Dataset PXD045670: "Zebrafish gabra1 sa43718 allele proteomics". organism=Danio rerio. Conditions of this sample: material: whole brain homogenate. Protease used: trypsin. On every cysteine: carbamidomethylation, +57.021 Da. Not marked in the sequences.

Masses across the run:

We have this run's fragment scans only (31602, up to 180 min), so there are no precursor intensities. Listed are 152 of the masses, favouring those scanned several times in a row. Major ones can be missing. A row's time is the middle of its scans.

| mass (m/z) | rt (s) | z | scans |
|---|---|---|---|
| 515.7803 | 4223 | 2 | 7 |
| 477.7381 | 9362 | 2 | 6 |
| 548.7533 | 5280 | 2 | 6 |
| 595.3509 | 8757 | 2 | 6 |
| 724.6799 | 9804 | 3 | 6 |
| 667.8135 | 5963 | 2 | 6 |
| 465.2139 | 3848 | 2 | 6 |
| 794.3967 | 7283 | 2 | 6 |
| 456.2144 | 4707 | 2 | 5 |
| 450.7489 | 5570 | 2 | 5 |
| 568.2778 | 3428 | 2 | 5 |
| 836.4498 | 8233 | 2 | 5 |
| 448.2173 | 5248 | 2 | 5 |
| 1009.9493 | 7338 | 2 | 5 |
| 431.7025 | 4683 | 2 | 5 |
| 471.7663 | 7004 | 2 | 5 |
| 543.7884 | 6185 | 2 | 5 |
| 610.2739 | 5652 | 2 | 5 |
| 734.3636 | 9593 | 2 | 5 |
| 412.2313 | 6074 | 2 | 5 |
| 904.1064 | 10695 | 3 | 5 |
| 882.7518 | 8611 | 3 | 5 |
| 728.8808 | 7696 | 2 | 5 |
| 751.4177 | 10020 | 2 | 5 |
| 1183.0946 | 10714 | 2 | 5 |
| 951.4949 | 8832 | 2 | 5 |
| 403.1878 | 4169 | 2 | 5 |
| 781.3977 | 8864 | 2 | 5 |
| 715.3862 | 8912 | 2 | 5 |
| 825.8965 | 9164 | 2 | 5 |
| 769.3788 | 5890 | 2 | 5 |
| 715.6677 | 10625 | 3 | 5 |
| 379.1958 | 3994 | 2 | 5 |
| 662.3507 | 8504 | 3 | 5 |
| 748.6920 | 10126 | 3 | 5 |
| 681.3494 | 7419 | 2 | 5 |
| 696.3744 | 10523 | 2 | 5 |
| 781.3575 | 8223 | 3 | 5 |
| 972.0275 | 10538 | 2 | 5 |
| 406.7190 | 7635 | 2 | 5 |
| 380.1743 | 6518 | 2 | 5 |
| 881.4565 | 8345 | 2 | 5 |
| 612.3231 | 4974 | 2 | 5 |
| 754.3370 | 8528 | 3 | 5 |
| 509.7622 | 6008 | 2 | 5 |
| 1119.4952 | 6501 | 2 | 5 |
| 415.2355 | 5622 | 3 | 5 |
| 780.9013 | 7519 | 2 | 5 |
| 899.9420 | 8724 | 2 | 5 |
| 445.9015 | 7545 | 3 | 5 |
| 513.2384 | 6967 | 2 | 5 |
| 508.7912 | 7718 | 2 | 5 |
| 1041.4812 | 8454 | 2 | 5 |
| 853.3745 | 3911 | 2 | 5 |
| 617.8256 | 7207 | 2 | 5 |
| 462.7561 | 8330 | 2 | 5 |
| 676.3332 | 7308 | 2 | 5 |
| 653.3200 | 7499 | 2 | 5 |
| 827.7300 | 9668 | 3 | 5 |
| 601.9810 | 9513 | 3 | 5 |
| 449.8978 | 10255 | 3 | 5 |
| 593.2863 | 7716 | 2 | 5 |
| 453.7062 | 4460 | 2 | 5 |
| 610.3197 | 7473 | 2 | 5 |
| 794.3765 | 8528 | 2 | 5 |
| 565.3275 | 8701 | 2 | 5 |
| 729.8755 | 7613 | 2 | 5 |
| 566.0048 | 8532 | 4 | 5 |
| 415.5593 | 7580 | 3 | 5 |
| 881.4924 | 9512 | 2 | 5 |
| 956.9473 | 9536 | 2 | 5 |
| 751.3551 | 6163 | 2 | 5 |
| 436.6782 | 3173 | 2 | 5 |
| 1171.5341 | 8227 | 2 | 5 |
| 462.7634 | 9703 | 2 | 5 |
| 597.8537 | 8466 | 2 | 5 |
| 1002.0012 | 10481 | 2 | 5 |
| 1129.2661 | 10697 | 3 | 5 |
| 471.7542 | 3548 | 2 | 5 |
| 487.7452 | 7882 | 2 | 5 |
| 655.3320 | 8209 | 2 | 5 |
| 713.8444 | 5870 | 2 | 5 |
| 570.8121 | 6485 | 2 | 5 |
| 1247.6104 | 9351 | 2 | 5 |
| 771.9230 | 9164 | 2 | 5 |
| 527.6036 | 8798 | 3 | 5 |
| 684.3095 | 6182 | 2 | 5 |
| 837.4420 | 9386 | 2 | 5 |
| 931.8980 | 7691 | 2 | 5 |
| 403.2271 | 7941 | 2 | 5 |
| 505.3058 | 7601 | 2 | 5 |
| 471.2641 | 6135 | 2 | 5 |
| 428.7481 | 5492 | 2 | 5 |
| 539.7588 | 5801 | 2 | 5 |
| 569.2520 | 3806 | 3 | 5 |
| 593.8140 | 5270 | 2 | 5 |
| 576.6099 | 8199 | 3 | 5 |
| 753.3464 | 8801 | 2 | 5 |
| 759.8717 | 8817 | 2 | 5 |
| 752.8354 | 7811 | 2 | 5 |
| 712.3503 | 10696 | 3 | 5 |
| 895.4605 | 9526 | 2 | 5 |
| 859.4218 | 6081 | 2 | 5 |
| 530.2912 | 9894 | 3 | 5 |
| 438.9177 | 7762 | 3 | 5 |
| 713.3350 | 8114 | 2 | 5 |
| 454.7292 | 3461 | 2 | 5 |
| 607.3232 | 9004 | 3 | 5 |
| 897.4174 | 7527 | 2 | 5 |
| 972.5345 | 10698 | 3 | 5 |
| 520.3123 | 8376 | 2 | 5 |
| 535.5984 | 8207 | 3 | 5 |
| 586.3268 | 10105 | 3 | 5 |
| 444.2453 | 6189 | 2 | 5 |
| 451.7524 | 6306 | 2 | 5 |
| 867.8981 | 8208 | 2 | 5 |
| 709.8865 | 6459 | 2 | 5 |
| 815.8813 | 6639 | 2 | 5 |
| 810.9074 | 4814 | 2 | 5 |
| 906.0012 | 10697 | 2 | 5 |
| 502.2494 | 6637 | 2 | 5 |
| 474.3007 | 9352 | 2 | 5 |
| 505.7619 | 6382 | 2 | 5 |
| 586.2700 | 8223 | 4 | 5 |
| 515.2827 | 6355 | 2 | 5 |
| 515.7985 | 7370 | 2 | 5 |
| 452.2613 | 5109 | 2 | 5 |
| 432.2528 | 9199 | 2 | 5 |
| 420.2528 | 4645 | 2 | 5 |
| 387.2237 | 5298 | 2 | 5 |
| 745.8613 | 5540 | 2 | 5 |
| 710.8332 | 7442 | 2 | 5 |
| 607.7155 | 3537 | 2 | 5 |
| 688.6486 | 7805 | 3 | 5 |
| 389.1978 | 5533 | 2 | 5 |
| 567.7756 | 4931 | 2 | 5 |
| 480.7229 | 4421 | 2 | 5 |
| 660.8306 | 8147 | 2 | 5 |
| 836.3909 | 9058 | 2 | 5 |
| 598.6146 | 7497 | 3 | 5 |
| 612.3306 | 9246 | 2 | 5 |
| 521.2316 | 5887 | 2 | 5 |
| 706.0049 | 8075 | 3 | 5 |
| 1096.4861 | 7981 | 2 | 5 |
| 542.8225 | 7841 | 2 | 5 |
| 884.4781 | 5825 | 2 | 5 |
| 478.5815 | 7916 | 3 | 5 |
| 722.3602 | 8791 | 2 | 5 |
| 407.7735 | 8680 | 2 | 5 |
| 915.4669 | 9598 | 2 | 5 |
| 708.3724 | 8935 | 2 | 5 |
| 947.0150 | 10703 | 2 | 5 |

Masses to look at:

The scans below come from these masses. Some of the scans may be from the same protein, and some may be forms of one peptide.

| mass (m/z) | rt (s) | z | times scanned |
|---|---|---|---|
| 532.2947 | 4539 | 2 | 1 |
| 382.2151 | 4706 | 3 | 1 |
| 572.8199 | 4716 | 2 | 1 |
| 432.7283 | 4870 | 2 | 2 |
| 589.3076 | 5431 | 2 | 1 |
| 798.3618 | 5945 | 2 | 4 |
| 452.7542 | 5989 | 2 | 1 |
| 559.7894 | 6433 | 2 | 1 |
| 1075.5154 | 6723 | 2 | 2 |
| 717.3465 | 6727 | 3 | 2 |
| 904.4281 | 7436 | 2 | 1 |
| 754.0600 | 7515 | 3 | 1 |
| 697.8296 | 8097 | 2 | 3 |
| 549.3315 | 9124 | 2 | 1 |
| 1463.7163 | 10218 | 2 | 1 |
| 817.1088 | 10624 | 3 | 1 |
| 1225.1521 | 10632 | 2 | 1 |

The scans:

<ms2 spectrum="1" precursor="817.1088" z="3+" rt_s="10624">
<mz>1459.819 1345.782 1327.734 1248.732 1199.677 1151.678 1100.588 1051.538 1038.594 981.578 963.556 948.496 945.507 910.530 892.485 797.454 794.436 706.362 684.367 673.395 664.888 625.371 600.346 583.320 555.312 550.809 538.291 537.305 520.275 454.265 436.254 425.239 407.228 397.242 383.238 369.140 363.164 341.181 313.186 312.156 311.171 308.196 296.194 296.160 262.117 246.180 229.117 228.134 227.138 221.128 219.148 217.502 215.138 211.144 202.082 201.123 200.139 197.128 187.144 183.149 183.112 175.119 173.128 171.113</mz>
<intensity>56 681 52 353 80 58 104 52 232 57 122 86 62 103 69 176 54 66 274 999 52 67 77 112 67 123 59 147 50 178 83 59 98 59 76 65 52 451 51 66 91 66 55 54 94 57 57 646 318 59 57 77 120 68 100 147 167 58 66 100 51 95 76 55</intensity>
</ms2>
Leading candidate: [Acetyl]-ALNLTFNSSNPPLGALLTAEHVK (very high)
Protein: Bifunctional glutamate/proline--tRNA ligase (eprs1, A0A8M3ARK1)
Annotation:
171.113 → int. LG
183.149 → int. PL-CO
187.144 → int. LT-CO
197.128 → int. LT-H2O
200.139 → int. LN-CO
202.082 → int. NS
211.144 → int. PL
215.138 → int. LT
227.138 → b_2
228.134 → int. LN
246.180 → y_2
262.117 → int. FN
308.196 → int. PPL
313.186 → a_3
341.181 → b_3
363.164 → int. TFN
383.238 → y_3
436.254 → b_4-H2O
454.265 → b_4
537.305 → b_5-H2O
538.291 → b_5-NH3
555.312 → b_5
583.320 → y_5
664.888 → y_13-NH3++
673.395 → y_13++
684.367 → y_6
797.454 → y_7
910.530 → y_8
963.556 → y_9-H2O
981.578 → y_9
1038.594 → y_10
1151.678 → y_11
1248.732 → y_12
1345.782 → y_13
1459.819 → y_14

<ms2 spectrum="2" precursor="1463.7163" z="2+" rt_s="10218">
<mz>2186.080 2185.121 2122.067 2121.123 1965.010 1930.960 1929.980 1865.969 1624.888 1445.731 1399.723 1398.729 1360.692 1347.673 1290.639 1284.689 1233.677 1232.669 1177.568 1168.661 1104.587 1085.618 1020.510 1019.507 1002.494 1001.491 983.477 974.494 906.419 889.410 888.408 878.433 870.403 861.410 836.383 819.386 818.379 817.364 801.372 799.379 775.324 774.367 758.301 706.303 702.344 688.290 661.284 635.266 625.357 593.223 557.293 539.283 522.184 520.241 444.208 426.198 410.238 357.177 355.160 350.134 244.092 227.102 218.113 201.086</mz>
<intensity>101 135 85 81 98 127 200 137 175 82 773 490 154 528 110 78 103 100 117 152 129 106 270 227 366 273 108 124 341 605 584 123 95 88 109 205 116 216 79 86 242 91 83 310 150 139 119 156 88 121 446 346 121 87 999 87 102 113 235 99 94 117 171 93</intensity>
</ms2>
Leading candidate: SAPSSNPTPSAPGDASVILSNIM[Oxidation]AQGDAVR (low)
Protein: Bifunctional glutamate/proline--tRNA ligase (eprs1, A0A8M3ARK1), if the peptide is right
Annotation:
1177.568 → y_11
1290.639 → y_12
1865.969 → y_19-CH4SO
1929.980 → y_19
2185.121 → y_22

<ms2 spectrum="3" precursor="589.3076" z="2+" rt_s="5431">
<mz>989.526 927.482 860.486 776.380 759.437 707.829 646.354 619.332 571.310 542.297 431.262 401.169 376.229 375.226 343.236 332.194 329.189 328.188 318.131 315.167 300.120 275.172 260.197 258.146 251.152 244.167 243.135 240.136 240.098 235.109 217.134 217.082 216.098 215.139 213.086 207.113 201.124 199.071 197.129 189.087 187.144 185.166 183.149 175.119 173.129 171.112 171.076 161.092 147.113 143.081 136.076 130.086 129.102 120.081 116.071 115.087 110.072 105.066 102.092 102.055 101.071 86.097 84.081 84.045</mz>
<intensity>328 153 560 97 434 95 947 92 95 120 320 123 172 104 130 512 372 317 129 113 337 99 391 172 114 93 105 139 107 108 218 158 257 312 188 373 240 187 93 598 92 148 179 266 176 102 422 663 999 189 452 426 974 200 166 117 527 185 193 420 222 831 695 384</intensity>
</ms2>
Leading candidate: TSETLSQVGQK (very high)
Protein: Tumor protein D52 isoform X1 (tpd52, A0A8M2B6H9)
Annotation:
84.045 → imm(E-H2O)
84.081 → imm(K-NH3)
86.097 → imm(L/I)
101.071 → imm(Q)
102.055 → imm(E)
129.102 → y_1-H2O
130.086 → y_1-NH3
147.113 → y_1
161.092 → a_2
171.076 → b_2-H2O
173.129 → int. LS-CO
187.144 → int. TL-CO
189.087 → b_2
197.129 → int. TL-H2O
199.071 → int. SE-H2O
201.124 → int. LS
215.139 → int. TL
216.098 → int. SQ
217.082 → int. SE
258.146 → y_2-NH3
275.172 → y_2
300.120 → b_3-H2O
315.167 → y_3-NH3
318.131 → b_3
332.194 → y_3
401.169 → b_4-H2O
431.262 → y_4
542.297 → y_5-NH3
646.354 → y_6
759.437 → y_7
860.486 → y_8
989.526 → y_9

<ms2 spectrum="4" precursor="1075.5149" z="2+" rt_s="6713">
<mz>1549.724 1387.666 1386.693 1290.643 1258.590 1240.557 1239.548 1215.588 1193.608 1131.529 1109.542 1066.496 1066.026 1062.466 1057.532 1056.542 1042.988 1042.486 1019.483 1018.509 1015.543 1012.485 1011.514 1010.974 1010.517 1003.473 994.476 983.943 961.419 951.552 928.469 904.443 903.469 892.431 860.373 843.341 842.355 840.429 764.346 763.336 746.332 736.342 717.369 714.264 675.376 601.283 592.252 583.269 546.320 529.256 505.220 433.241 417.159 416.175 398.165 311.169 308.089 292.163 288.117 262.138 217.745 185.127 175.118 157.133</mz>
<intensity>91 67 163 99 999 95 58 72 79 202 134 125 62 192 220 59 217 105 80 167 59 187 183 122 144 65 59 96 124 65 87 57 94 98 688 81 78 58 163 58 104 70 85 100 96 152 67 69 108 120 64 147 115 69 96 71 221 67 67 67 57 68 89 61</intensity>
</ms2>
Leading candidate: ALTGEEYKPVTTPGNSGGEDK (very high)
Protein: Bifunctional glutamate/proline--tRNA ligase (eprs1, A0A8M3ARK1)
Annotation:
157.133 → a_2
185.127 → b_2
262.138 → y_2
288.117 → int. TGE
292.163 → int. YK
417.159 → int. TGEE
505.220 → y_5
583.269 → b_6-H2O
592.252 → y_6
601.283 → b_6
746.332 → b_7-H2O
763.336 → y_8
764.346 → b_7
842.355 → y_9-H2O
843.341 → y_9-NH3
860.373 → y_9
892.431 → b_8
961.419 → y_10
1062.466 → y_11
1066.496 → precursor-H2O++
1240.557 → y_13-H2O
1258.590 → y_13
1290.643 → b_12
1386.693 → y_14
1549.724 → y_15

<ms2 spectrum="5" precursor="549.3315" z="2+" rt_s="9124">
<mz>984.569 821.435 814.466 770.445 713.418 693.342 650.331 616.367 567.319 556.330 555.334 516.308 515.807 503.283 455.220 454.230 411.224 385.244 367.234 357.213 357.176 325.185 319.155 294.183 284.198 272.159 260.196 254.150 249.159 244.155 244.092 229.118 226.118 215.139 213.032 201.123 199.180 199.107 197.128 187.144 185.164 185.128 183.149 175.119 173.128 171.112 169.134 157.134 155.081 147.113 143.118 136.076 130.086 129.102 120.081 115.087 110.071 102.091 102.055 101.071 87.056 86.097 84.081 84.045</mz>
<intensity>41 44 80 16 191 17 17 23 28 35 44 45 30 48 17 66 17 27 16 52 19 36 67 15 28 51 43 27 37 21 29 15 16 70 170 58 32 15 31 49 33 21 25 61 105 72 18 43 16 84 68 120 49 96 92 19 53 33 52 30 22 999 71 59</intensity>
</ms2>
Leading candidate: LGITPLNELK (very high)
Protein: Tumor protein D52 isoform X1 (tpd52, A0A8M2B6H9)
Annotation:
84.045 → imm(E-H2O)
84.081 → imm(K-NH3)
86.097 → imm(L/I)
87.056 → imm(N)
102.055 → imm(E)
129.102 → y_1-H2O
130.086 → y_1-NH3
143.118 → a_2
147.113 → y_1
171.112 → b_2
187.144 → int. IT-CO
197.128 → int. IT-H2O
199.107 → int. TP
215.139 → int. IT
244.092 → int. NE
254.150 → int. GIT-H2O
260.196 → y_2
272.159 → int. GIT
284.198 → b_3
325.185 → int. PLN
357.176 → int. LNE
357.213 → y_6++
367.234 → b_4-H2O
385.244 → b_4
454.230 → int. PLNE
503.283 → y_4
616.367 → y_5
713.418 → y_6
814.466 → y_7
821.435 → b_8-NH3
984.569 → y_9

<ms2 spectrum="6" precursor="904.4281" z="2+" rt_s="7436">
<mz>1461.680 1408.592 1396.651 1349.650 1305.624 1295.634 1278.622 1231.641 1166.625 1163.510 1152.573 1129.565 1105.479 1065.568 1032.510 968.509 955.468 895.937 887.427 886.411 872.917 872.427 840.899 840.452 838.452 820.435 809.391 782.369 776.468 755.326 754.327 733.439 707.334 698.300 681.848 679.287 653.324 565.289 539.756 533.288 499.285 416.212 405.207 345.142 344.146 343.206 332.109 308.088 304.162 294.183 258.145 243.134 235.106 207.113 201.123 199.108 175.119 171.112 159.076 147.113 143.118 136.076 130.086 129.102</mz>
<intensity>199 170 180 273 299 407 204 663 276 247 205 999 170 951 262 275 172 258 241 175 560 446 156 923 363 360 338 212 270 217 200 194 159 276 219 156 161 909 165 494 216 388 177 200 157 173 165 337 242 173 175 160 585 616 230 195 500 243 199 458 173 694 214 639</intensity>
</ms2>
Leading candidate: AYIDDTPPDIM[Oxidation]KQER (high)
Protein: Bifunctional glutamate/proline--tRNA ligase (eprs1, A0A8M3ARK1)
Annotation:
136.076 → imm(Y)
175.119 → y_1
207.113 → a_2
235.106 → b_2
304.162 → y_2
332.109 → int. DDT
344.146 → int. IDD
533.288 → y_9-CH4SO++
565.289 → y_9++
679.287 → b_6
820.435 → y_6
872.427 → precursor-CH4SO++
968.509 → y_8-CH4SO
1032.510 → y_8
1065.568 → y_9-CH4SO
1129.565 → y_9

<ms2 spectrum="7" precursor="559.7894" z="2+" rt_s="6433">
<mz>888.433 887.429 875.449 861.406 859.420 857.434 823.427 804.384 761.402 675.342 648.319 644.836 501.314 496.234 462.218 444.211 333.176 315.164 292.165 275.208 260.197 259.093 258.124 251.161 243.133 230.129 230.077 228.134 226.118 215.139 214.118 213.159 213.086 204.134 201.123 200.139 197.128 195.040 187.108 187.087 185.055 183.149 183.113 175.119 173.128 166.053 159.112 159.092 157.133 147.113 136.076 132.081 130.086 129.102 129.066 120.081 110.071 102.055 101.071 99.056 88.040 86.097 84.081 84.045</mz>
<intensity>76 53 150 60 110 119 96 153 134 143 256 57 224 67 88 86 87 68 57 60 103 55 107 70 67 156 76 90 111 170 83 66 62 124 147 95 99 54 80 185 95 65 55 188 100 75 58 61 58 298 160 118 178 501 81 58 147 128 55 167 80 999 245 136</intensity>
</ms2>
Leading candidate: GSVNLSVEEGK (very high)
Protein: Bifunctional glutamate/proline--tRNA ligase (eprs1, A0A8M3ARK1)
Annotation:
84.045 → imm(E-H2O)
84.081 → imm(K-NH3)
86.097 → imm(L/I)
102.055 → imm(E)
129.102 → y_1-H2O
130.086 → y_1-NH3
147.113 → y_1
187.108 → y_2-NH3
204.134 → y_2
226.118 → b_3-H2O
315.164 → y_3-H2O
333.176 → y_3
444.211 → y_4-H2O
462.218 → y_4
648.319 → y_6
761.402 → y_7
857.434 → y_8-H2O
875.449 → y_8

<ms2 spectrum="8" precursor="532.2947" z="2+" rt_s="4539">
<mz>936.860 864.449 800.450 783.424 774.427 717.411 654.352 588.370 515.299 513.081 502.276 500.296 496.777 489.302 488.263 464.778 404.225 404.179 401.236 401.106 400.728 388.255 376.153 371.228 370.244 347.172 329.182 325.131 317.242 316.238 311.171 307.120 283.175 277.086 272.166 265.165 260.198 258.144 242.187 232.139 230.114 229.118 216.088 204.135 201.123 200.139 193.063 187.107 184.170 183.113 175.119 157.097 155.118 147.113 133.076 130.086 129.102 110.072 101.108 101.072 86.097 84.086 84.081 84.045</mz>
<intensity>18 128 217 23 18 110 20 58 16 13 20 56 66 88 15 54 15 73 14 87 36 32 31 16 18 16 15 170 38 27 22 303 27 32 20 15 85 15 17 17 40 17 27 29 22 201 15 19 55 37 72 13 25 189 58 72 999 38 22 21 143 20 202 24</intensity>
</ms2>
Leading candidate: AKM[Oxidation]EVTQLK (very high)
Protein: Guanine nucleotide-binding protein subunit gamma (gngt1, Q6PBN9)
Annotation:
84.045 → imm(E-H2O)
84.081 → imm(K-NH3)
86.097 → imm(L/I)
101.072 → imm(Q)
101.108 → imm(K)
129.102 → y_1-H2O
130.086 → y_1-NH3
147.113 → y_1
183.113 → b_2-NH3
200.139 → b_2
242.187 → y_2-H2O
260.198 → y_2
283.175 → b_3-CH4SO
311.171 → int. VTQ-H2O
329.182 → int. VTQ
347.172 → b_3
370.244 → y_3-H2O
371.228 → y_3-NH3
376.153 → int. M[Oxidation]EV
388.255 → y_3
464.778 → y_8-CH4SO++
488.263 → y_8-NH3++
489.302 → y_4
496.777 → y_8++
500.296 → precursor-CH4SO++
588.370 → y_5
717.411 → y_6
800.450 → y_7-CH4SO
864.449 → y_7

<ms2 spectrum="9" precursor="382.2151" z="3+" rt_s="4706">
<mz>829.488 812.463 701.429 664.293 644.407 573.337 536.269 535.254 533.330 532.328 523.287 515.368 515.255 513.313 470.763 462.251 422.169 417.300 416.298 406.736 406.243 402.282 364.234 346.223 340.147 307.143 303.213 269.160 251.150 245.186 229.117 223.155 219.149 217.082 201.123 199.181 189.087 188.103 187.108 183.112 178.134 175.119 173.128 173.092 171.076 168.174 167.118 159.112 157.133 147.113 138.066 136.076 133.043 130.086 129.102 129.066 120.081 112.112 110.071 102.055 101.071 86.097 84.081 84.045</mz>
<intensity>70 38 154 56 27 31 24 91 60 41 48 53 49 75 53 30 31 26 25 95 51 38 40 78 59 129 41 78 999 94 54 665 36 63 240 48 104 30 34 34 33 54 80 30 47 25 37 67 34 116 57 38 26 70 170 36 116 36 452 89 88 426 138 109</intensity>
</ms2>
Leading candidate: VSEQGELVRK (very high)
Protein: Bifunctional glutamate/proline--tRNA ligase (eprs1, A0A8M3ARK1)
Annotation:
84.045 → imm(E-H2O)
84.081 → imm(K-NH3)
86.097 → imm(L/I)
101.071 → imm(Q)
102.055 → imm(E)
129.102 → y_1-H2O
130.086 → y_1-NH3
147.113 → y_1
159.112 → a_2
187.108 → b_2
303.213 → y_2
402.282 → y_3
406.243 → y_7-H2O++
406.736 → y_7-NH3++
470.763 → y_8-H2O++
515.368 → y_4
523.287 → y_9++
644.407 → y_5
701.429 → y_6
812.463 → y_7-NH3
829.488 → y_7

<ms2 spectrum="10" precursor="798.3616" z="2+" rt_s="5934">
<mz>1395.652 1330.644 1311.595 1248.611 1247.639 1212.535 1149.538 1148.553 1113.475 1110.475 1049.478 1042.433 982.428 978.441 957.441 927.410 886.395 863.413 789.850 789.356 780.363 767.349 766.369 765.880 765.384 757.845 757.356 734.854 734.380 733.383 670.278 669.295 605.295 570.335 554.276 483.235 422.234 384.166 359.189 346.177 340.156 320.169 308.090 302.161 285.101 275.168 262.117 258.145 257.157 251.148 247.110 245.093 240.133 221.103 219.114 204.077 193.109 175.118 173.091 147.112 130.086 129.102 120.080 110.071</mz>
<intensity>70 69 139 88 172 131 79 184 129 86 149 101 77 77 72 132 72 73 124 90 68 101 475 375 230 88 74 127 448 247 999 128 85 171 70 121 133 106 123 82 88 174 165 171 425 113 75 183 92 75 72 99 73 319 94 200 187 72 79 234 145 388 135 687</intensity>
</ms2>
Leading candidate: HM[Oxidation]VVADTM[Oxidation]EQFQK (very high)
Protein: Bifunctional glutamate/proline--tRNA ligase (eprs1, A0A8M3ARK1)
Annotation:
110.071 → imm(H)
120.080 → imm(F)
129.102 → y_1-H2O
130.086 → y_1-NH3
147.112 → y_1
221.103 → b_2-CH4SO
257.157 → y_2-H2O
258.145 → y_2-NH3
275.168 → y_2
285.101 → b_2
320.169 → b_3-CH4SO
346.177 → int. M[Oxidation]VV
384.166 → b_3
422.234 → y_3
483.235 → b_4
554.276 → b_5
605.295 → b_6-CH4SO
669.295 → b_6
789.356 → precursor-H2O++
789.850 → precursor-NH3++
863.413 → y_7-CH4SO
927.410 → y_7
978.441 → y_8-CH4SO
1042.433 → y_8
1049.478 → y_9-CH4SO
1110.475 → b_10-CH4SO
1113.475 → y_9
1212.535 → y_10
1311.595 → y_11

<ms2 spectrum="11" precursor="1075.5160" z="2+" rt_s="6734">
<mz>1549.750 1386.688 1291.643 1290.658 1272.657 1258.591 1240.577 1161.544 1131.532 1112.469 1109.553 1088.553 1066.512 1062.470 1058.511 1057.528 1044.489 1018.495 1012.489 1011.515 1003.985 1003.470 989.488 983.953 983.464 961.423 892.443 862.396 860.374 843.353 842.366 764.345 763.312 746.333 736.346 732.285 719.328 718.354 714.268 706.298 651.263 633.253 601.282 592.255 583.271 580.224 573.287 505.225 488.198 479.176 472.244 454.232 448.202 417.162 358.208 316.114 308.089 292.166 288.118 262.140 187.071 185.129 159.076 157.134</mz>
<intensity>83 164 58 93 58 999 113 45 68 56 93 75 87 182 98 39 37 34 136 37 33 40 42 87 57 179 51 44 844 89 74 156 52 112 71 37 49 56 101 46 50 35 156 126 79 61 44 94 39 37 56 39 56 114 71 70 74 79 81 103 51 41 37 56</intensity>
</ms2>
The same precursor as scan 4 and at about the same time. The peaks in common include that scan's y_5, y_6, y_9, y_10, y_11, y_13, y_14 and y_15.
Leading candidate: ALTGEEYKPVTTPGNSGGEDK (very high)
Protein: Bifunctional glutamate/proline--tRNA ligase (eprs1, A0A8M3ARK1)
Annotation:
157.134 → a_2
159.076 → int. TG
185.129 → b_2
187.071 → int. GE
262.140 → y_2
288.118 → int. TGE
292.166 → int. YK
316.114 → int. GEE
417.162 → int. TGEE
448.202 → y_4
454.232 → b_5-H2O
472.244 → b_5
479.176 → int. GEEY
488.198 → y_5-NH3
505.225 → y_5
573.287 → a_6
583.271 → b_6-H2O
592.255 → y_6
601.282 → b_6
706.298 → y_7
746.333 → b_7-H2O
764.345 → b_7
842.366 → y_9-H2O
843.353 → y_9-NH3
860.374 → y_9
892.443 → b_8
961.423 → y_10
983.464 → y_19++
989.488 → b_9
1062.470 → y_11
1066.512 → precursor-H2O++
1088.553 → b_10
1161.544 → y_12
1240.577 → y_13-H2O
1258.591 → y_13
1272.657 → b_12-H2O
1290.658 → b_12
1386.688 → y_14
1549.750 → y_15

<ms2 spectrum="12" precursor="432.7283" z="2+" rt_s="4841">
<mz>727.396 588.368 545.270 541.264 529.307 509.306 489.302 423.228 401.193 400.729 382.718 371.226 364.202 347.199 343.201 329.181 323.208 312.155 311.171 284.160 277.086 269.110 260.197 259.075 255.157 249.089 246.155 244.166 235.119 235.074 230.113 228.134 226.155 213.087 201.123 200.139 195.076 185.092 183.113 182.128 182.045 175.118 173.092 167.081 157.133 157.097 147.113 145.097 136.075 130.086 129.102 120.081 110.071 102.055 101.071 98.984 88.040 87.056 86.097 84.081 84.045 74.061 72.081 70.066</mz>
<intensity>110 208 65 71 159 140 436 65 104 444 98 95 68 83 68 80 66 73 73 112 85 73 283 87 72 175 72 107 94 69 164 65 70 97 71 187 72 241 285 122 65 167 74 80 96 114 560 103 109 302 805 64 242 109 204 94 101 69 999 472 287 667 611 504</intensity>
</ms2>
Relative to scan 8, this peptide measures about 199.13 Da lighter. Shared peaks include that scan's y_1, y_2, y_4 and y_5.
Leading candidate: M[Oxidation]EVTQLK (very high)
Protein: Guanine nucleotide-binding protein subunit gamma (gngt1, Q6PBN9)
Annotation:
72.081 → imm(V)
74.061 → imm(T)
84.045 → imm(E-H2O)
84.081 → imm(K-NH3)
86.097 → imm(L/I)
101.071 → imm(Q)
102.055 → imm(E)
129.102 → y_1-H2O
130.086 → y_1-NH3
147.113 → y_1
213.087 → b_2-CH4SO
249.089 → a_2
259.075 → b_2-H2O
260.197 → y_2
277.086 → b_2
311.171 → int. VTQ-H2O
312.155 → b_3-CH4SO
329.181 → int. VTQ
371.226 → y_3-NH3
400.729 → precursor-CH4SO++
489.302 → y_4
541.264 → b_5-CH4SO
588.368 → y_5

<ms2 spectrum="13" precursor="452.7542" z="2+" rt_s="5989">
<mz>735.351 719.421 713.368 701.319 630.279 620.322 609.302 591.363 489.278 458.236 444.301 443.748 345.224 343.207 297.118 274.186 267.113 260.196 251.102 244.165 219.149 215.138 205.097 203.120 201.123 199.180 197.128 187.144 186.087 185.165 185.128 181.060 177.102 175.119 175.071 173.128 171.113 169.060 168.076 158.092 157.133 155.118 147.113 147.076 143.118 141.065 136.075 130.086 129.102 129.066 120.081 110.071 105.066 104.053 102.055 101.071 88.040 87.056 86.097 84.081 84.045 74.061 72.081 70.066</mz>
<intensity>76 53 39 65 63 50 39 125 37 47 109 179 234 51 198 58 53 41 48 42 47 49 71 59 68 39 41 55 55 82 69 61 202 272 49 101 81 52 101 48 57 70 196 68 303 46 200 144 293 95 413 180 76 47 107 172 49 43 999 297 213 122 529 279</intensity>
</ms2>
Leading candidate: QGQFVAVR (very high)
Protein: Bifunctional glutamate/proline--tRNA ligase (eprs1, A0A8M3ARK1)
Annotation:
72.081 → imm(V)
84.045 → imm(Q-NH3)
101.071 → a_1
120.081 → imm(F)
158.092 → a_2
168.076 → b_2-H2O
169.060 → b_2-NH3
175.119 → y_1
186.087 → b_2
274.186 → y_2
297.118 → b_3-NH3
345.224 → y_3
443.748 → precursor-H2O++
444.301 → y_4
591.363 → y_5
713.368 → b_7-NH3
719.421 → y_6

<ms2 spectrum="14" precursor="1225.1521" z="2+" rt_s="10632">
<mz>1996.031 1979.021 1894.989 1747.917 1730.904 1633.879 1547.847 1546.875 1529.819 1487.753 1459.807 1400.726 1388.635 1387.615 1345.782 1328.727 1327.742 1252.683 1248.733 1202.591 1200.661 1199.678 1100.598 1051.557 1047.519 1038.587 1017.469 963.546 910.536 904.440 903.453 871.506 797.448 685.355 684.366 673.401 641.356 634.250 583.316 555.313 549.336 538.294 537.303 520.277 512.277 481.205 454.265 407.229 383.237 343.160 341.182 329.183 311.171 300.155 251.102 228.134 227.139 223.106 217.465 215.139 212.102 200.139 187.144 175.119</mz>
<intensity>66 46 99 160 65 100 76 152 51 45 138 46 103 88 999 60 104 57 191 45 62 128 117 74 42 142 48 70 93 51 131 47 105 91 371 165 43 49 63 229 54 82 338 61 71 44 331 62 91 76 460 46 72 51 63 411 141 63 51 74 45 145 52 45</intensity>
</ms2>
The same neutral mass as scan 1, at another charge and at about the same time. The peaks in common include that scan's y_6, y_7, y_8, y_10, y_12, y_13, y_13++ and y_14.
Leading candidate: [Acetyl]-ALNLTFNSSNPPLGALLTAEHVK (high)
Protein: Bifunctional glutamate/proline--tRNA ligase (eprs1, A0A8M3ARK1)
Annotation:
187.144 → int. LT-CO
200.139 → int. LN-CO
212.102 → int. NP
215.139 → int. LT
227.139 → b_2
228.134 → int. LN
311.171 → int. NLT-H2O
329.183 → int. NLT
341.182 → b_3
383.237 → y_3
454.265 → b_4
512.277 → y_4
537.303 → b_5-H2O
538.294 → b_5-NH3
549.336 → int. PPLGAL
555.313 → b_5
583.316 → y_5
673.401 → y_13++
684.366 → y_6
685.355 → b_6-NH3
797.448 → y_7
903.453 → b_8
910.536 → y_8
963.546 → y_9-H2O
1038.587 → y_10
1248.733 → y_12
1345.782 → y_13
1459.807 → y_14
1529.819 → y_15-NH3
1546.875 → y_15
1633.879 → y_16
1730.904 → y_17-NH3
1747.917 → y_17
1894.989 → y_18
1979.021 → y_19-NH3
1996.031 → y_19

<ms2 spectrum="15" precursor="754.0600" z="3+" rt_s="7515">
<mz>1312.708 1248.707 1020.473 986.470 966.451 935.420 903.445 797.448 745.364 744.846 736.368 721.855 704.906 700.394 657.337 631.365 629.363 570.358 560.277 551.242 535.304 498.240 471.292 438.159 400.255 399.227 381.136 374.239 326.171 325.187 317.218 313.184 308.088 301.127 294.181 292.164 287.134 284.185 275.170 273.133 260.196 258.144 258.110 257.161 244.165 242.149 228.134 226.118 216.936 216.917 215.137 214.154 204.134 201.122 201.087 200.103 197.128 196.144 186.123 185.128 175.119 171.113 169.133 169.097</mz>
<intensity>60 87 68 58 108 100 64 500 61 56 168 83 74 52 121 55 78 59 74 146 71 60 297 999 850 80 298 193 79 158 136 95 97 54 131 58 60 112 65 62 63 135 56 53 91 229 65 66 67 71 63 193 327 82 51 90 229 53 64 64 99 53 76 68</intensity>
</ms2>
Leading candidate: QLTGQEYKPGM[Oxidation]TLPASAPVQK (high)
Protein: Bifunctional glutamate/proline--tRNA ligase (eprs1, A0A8M3ARK1)
Annotation:
214.154 → a_2
242.149 → b_2
257.161 → y_2-H2O
258.144 → y_2-NH3
275.170 → y_2
287.134 → int. TGQ
325.187 → b_3-H2O
326.171 → b_3-NH3
374.239 → y_3
399.227 → y_8++
471.292 → y_4
629.363 → y_6
700.394 → y_7
797.448 → y_8
1312.708 → y_13

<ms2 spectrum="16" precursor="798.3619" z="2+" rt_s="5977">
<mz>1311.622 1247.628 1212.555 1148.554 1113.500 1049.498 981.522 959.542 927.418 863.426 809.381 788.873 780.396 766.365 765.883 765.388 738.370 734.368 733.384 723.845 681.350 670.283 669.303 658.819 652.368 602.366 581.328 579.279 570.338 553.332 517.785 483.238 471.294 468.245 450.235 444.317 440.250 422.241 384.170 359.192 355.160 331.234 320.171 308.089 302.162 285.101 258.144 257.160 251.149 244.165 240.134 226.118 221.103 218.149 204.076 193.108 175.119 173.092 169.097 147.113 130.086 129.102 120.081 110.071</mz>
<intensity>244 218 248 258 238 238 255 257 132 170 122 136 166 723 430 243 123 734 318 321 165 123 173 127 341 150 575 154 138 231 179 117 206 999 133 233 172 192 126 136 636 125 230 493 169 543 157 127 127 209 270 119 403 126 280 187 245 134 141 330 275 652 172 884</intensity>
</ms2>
The same precursor as scan 10. Shared peaks include that scan's b_3, b_4, b_6, y_1, y_3, y_7, y_10 and y_11.
Leading candidate: HM[Oxidation]VVADTM[Oxidation]EQFQK (very high)
Protein: Bifunctional glutamate/proline--tRNA ligase (eprs1, A0A8M3ARK1)
Annotation:
110.071 → imm(H)
120.081 → imm(F)
129.102 → y_1-H2O
130.086 → y_1-NH3
147.113 → y_1
221.103 → b_2-CH4SO
257.160 → y_2-H2O
258.144 → y_2-NH3
285.101 → b_2
320.171 → b_3-CH4SO
384.170 → b_3
422.241 → y_3
483.238 → b_4
669.303 → b_6
766.365 → precursor-CH4SO++
863.426 → y_7-CH4SO
927.418 → y_7
1148.554 → y_10-CH4SO
1212.555 → y_10
1247.628 → y_11-CH4SO
1311.622 → y_11

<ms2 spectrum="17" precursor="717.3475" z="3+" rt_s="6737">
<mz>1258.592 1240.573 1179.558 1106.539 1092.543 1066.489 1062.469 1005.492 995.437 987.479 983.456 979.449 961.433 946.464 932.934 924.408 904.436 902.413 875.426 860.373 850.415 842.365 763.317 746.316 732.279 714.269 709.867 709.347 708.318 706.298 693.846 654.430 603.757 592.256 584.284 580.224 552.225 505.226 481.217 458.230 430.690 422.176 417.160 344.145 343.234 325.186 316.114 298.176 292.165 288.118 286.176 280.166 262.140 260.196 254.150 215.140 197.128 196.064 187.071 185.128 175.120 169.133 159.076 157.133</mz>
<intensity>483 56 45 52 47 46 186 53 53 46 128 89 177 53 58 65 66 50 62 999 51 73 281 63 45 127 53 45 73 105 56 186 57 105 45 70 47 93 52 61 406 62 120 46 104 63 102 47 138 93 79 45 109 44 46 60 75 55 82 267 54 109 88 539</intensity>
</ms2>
The same neutral mass as scan 11, at another charge and at about the same time. Recurring here: that scan's y_2, y_5, y_6, y_7, y_9, y_11, y_13 and y_19++.
Leading candidate: ALTGEEYKPVTTPGNSGGEDK (very high)
Protein: Bifunctional glutamate/proline--tRNA ligase (eprs1, A0A8M3ARK1)
Annotation:
157.133 → a_2
159.076 → int. TG
169.133 → int. PV-CO
185.128 → b_2
187.071 → int. GE
197.128 → int. PV
215.140 → int. LT
262.140 → y_2
280.166 → int. PVT-H2O
286.176 → b_3
288.118 → y_6-NH3++
292.165 → int. YK
298.176 → int. PVT
316.114 → int. GEE
325.186 → b_4-H2O
417.160 → int. TGEE
422.176 → y_9-NH3++
430.690 → y_9++
481.217 → y_10++
505.226 → y_5
592.256 → y_6
693.846 → y_14++
706.298 → y_7
763.317 → y_8
842.365 → y_9-H2O
860.373 → y_9
932.934 → y_18++
983.456 → y_19++
1062.469 → y_11
1240.573 → y_13-H2O
1258.592 → y_13

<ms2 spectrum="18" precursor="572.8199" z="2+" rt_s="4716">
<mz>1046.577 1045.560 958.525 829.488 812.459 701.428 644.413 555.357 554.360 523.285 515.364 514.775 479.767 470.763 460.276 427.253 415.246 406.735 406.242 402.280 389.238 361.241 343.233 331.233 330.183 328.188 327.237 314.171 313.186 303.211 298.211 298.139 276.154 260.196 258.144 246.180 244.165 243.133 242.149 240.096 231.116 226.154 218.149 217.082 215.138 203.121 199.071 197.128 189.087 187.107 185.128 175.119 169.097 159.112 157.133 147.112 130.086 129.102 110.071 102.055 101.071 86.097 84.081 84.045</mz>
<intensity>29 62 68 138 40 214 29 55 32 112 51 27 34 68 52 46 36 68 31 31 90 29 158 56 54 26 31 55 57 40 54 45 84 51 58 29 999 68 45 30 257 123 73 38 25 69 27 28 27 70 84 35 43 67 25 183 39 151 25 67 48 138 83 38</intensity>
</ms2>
The same neutral mass as scan 9, at another charge and at about the same time. The peaks in common include that scan's y_1, y_2, y_3, y_4, y_5, y_6, y_7 and y_9++.
Leading candidate: VSEQGELVRK (very high)
Protein: Bifunctional glutamate/proline--tRNA ligase (eprs1, A0A8M3ARK1)
Annotation:
84.045 → imm(E-H2O)
84.081 → imm(K-NH3)
86.097 → imm(L/I)
101.071 → imm(Q)
102.055 → imm(E)
129.102 → y_1-H2O
130.086 → y_1-NH3
147.112 → y_1
159.112 → a_2
169.097 → b_2-H2O
187.107 → b_2
298.139 → b_3-H2O
303.211 → y_2
402.280 → y_3
406.242 → y_7-H2O++
406.735 → y_7-NH3++
415.246 → y_7++
470.763 → y_8-H2O++
479.767 → y_8++
514.775 → y_9-NH3++
515.364 → y_4
523.285 → y_9++
644.413 → y_5
701.428 → y_6
812.459 → y_7-NH3
829.488 → y_7
958.525 → y_8
1045.560 → y_9

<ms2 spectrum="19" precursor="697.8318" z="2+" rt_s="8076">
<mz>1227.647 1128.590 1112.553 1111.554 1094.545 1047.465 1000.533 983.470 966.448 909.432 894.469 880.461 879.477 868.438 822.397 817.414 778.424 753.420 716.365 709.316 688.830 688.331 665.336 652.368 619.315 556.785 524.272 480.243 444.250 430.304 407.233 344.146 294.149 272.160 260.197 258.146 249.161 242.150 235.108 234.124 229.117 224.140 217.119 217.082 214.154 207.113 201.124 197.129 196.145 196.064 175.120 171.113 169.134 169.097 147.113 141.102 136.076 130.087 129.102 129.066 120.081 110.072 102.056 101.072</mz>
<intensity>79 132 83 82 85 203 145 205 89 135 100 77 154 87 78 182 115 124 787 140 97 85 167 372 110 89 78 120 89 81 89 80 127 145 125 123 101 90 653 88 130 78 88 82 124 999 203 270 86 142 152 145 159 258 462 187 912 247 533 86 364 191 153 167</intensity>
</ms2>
Compared with scan 6, this peptide measures about 413.19 Da lighter. Shared peaks include scan 6's b_2. Shifted by that mass: that scan's y_6 to 407.233 (y_3 here), y_8 to 619.315 (y_5 here), y_9 to 716.365 (y_6 here).
Leading candidate: AYIDDTPPDIM[Oxidation]K (very high)
Protein: Bifunctional glutamate/proline--tRNA ligase (eprs1, A0A8M3ARK1)
Annotation:
129.102 → y_1-H2O
130.087 → y_1-NH3
136.076 → imm(Y)
147.113 → y_1
207.113 → a_2
235.108 → b_2
294.149 → y_2
344.146 → int. IDD
407.233 → y_3
619.315 → y_5
652.368 → y_6-CH4SO
688.830 → precursor-H2O++
716.365 → y_6
753.420 → y_7-CH4SO
817.414 → y_7
868.438 → y_8-CH4SO
983.470 → y_9-CH4SO
1047.465 → y_9

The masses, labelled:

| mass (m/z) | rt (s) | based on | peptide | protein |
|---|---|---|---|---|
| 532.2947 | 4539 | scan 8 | AKM[Oxidation]EVTQLK | gngt1 |
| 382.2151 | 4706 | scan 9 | VSEQGELVRK | eprs1 |
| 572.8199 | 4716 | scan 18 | VSEQGELVRK | eprs1 |
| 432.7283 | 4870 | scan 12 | M[Oxidation]EVTQLK | gngt1 |
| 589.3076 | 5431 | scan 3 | TSETLSQVGQK | tpd52 |
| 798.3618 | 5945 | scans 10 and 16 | HM[Oxidation]VVADTM[Oxidation]EQFQK | eprs1 |
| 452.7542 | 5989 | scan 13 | QGQFVAVR | eprs1 |
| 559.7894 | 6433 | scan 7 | GSVNLSVEEGK | eprs1 |
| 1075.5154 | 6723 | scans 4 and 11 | ALTGEEYKPVTTPGNSGGEDK | eprs1 |
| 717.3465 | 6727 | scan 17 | ALTGEEYKPVTTPGNSGGEDK | eprs1 |
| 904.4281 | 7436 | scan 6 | AYIDDTPPDIM[Oxidation]KQER | eprs1 |
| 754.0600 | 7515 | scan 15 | QLTGQEYKPGM[Oxidation]TLPASAPVQK | eprs1 |
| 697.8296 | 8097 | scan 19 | AYIDDTPPDIM[Oxidation]K | eprs1 |
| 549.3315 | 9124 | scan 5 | LGITPLNELK | tpd52 |
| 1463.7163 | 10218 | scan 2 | SAPSSNPTPSAPGDASVILSNIM[Oxidation]AQGDAVR (uncertain) | eprs1, if the peptide is right |
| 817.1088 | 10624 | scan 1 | [Acetyl]-ALNLTFNSSNPPLGALLTAEHVK | eprs1 |
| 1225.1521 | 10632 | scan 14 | [Acetyl]-ALNLTFNSSNPPLGALLTAEHVK | eprs1 |

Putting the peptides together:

- Scans 1, 4, 6, 7, 9, 10, 11, 13, 14, 15, 16, 17, 18 and 19: 9 peptides of Bifunctional glutamate/proline--tRNA ligase (eprs1, A0A8M3ARK1). These scans cover residues 2-35, 288-302, 802-822, 844-853, 1120-1140, 1554-1561 and 1601-1613 of its 1690 residues. Scan 2 may belong here too.
- Scans 3 and 5: 2 peptides of Tumor protein D52 isoform X1 (tpd52, A0A8M2B6H9). These scans cover residues 109-118 and 137-147 of its 246 residues.
- Scans 8 and 12: 2 peptides of Guanine nucleotide-binding protein subunit gamma (gngt1, Q6PBN9). These scans cover residues 15-23 of its 73 residues.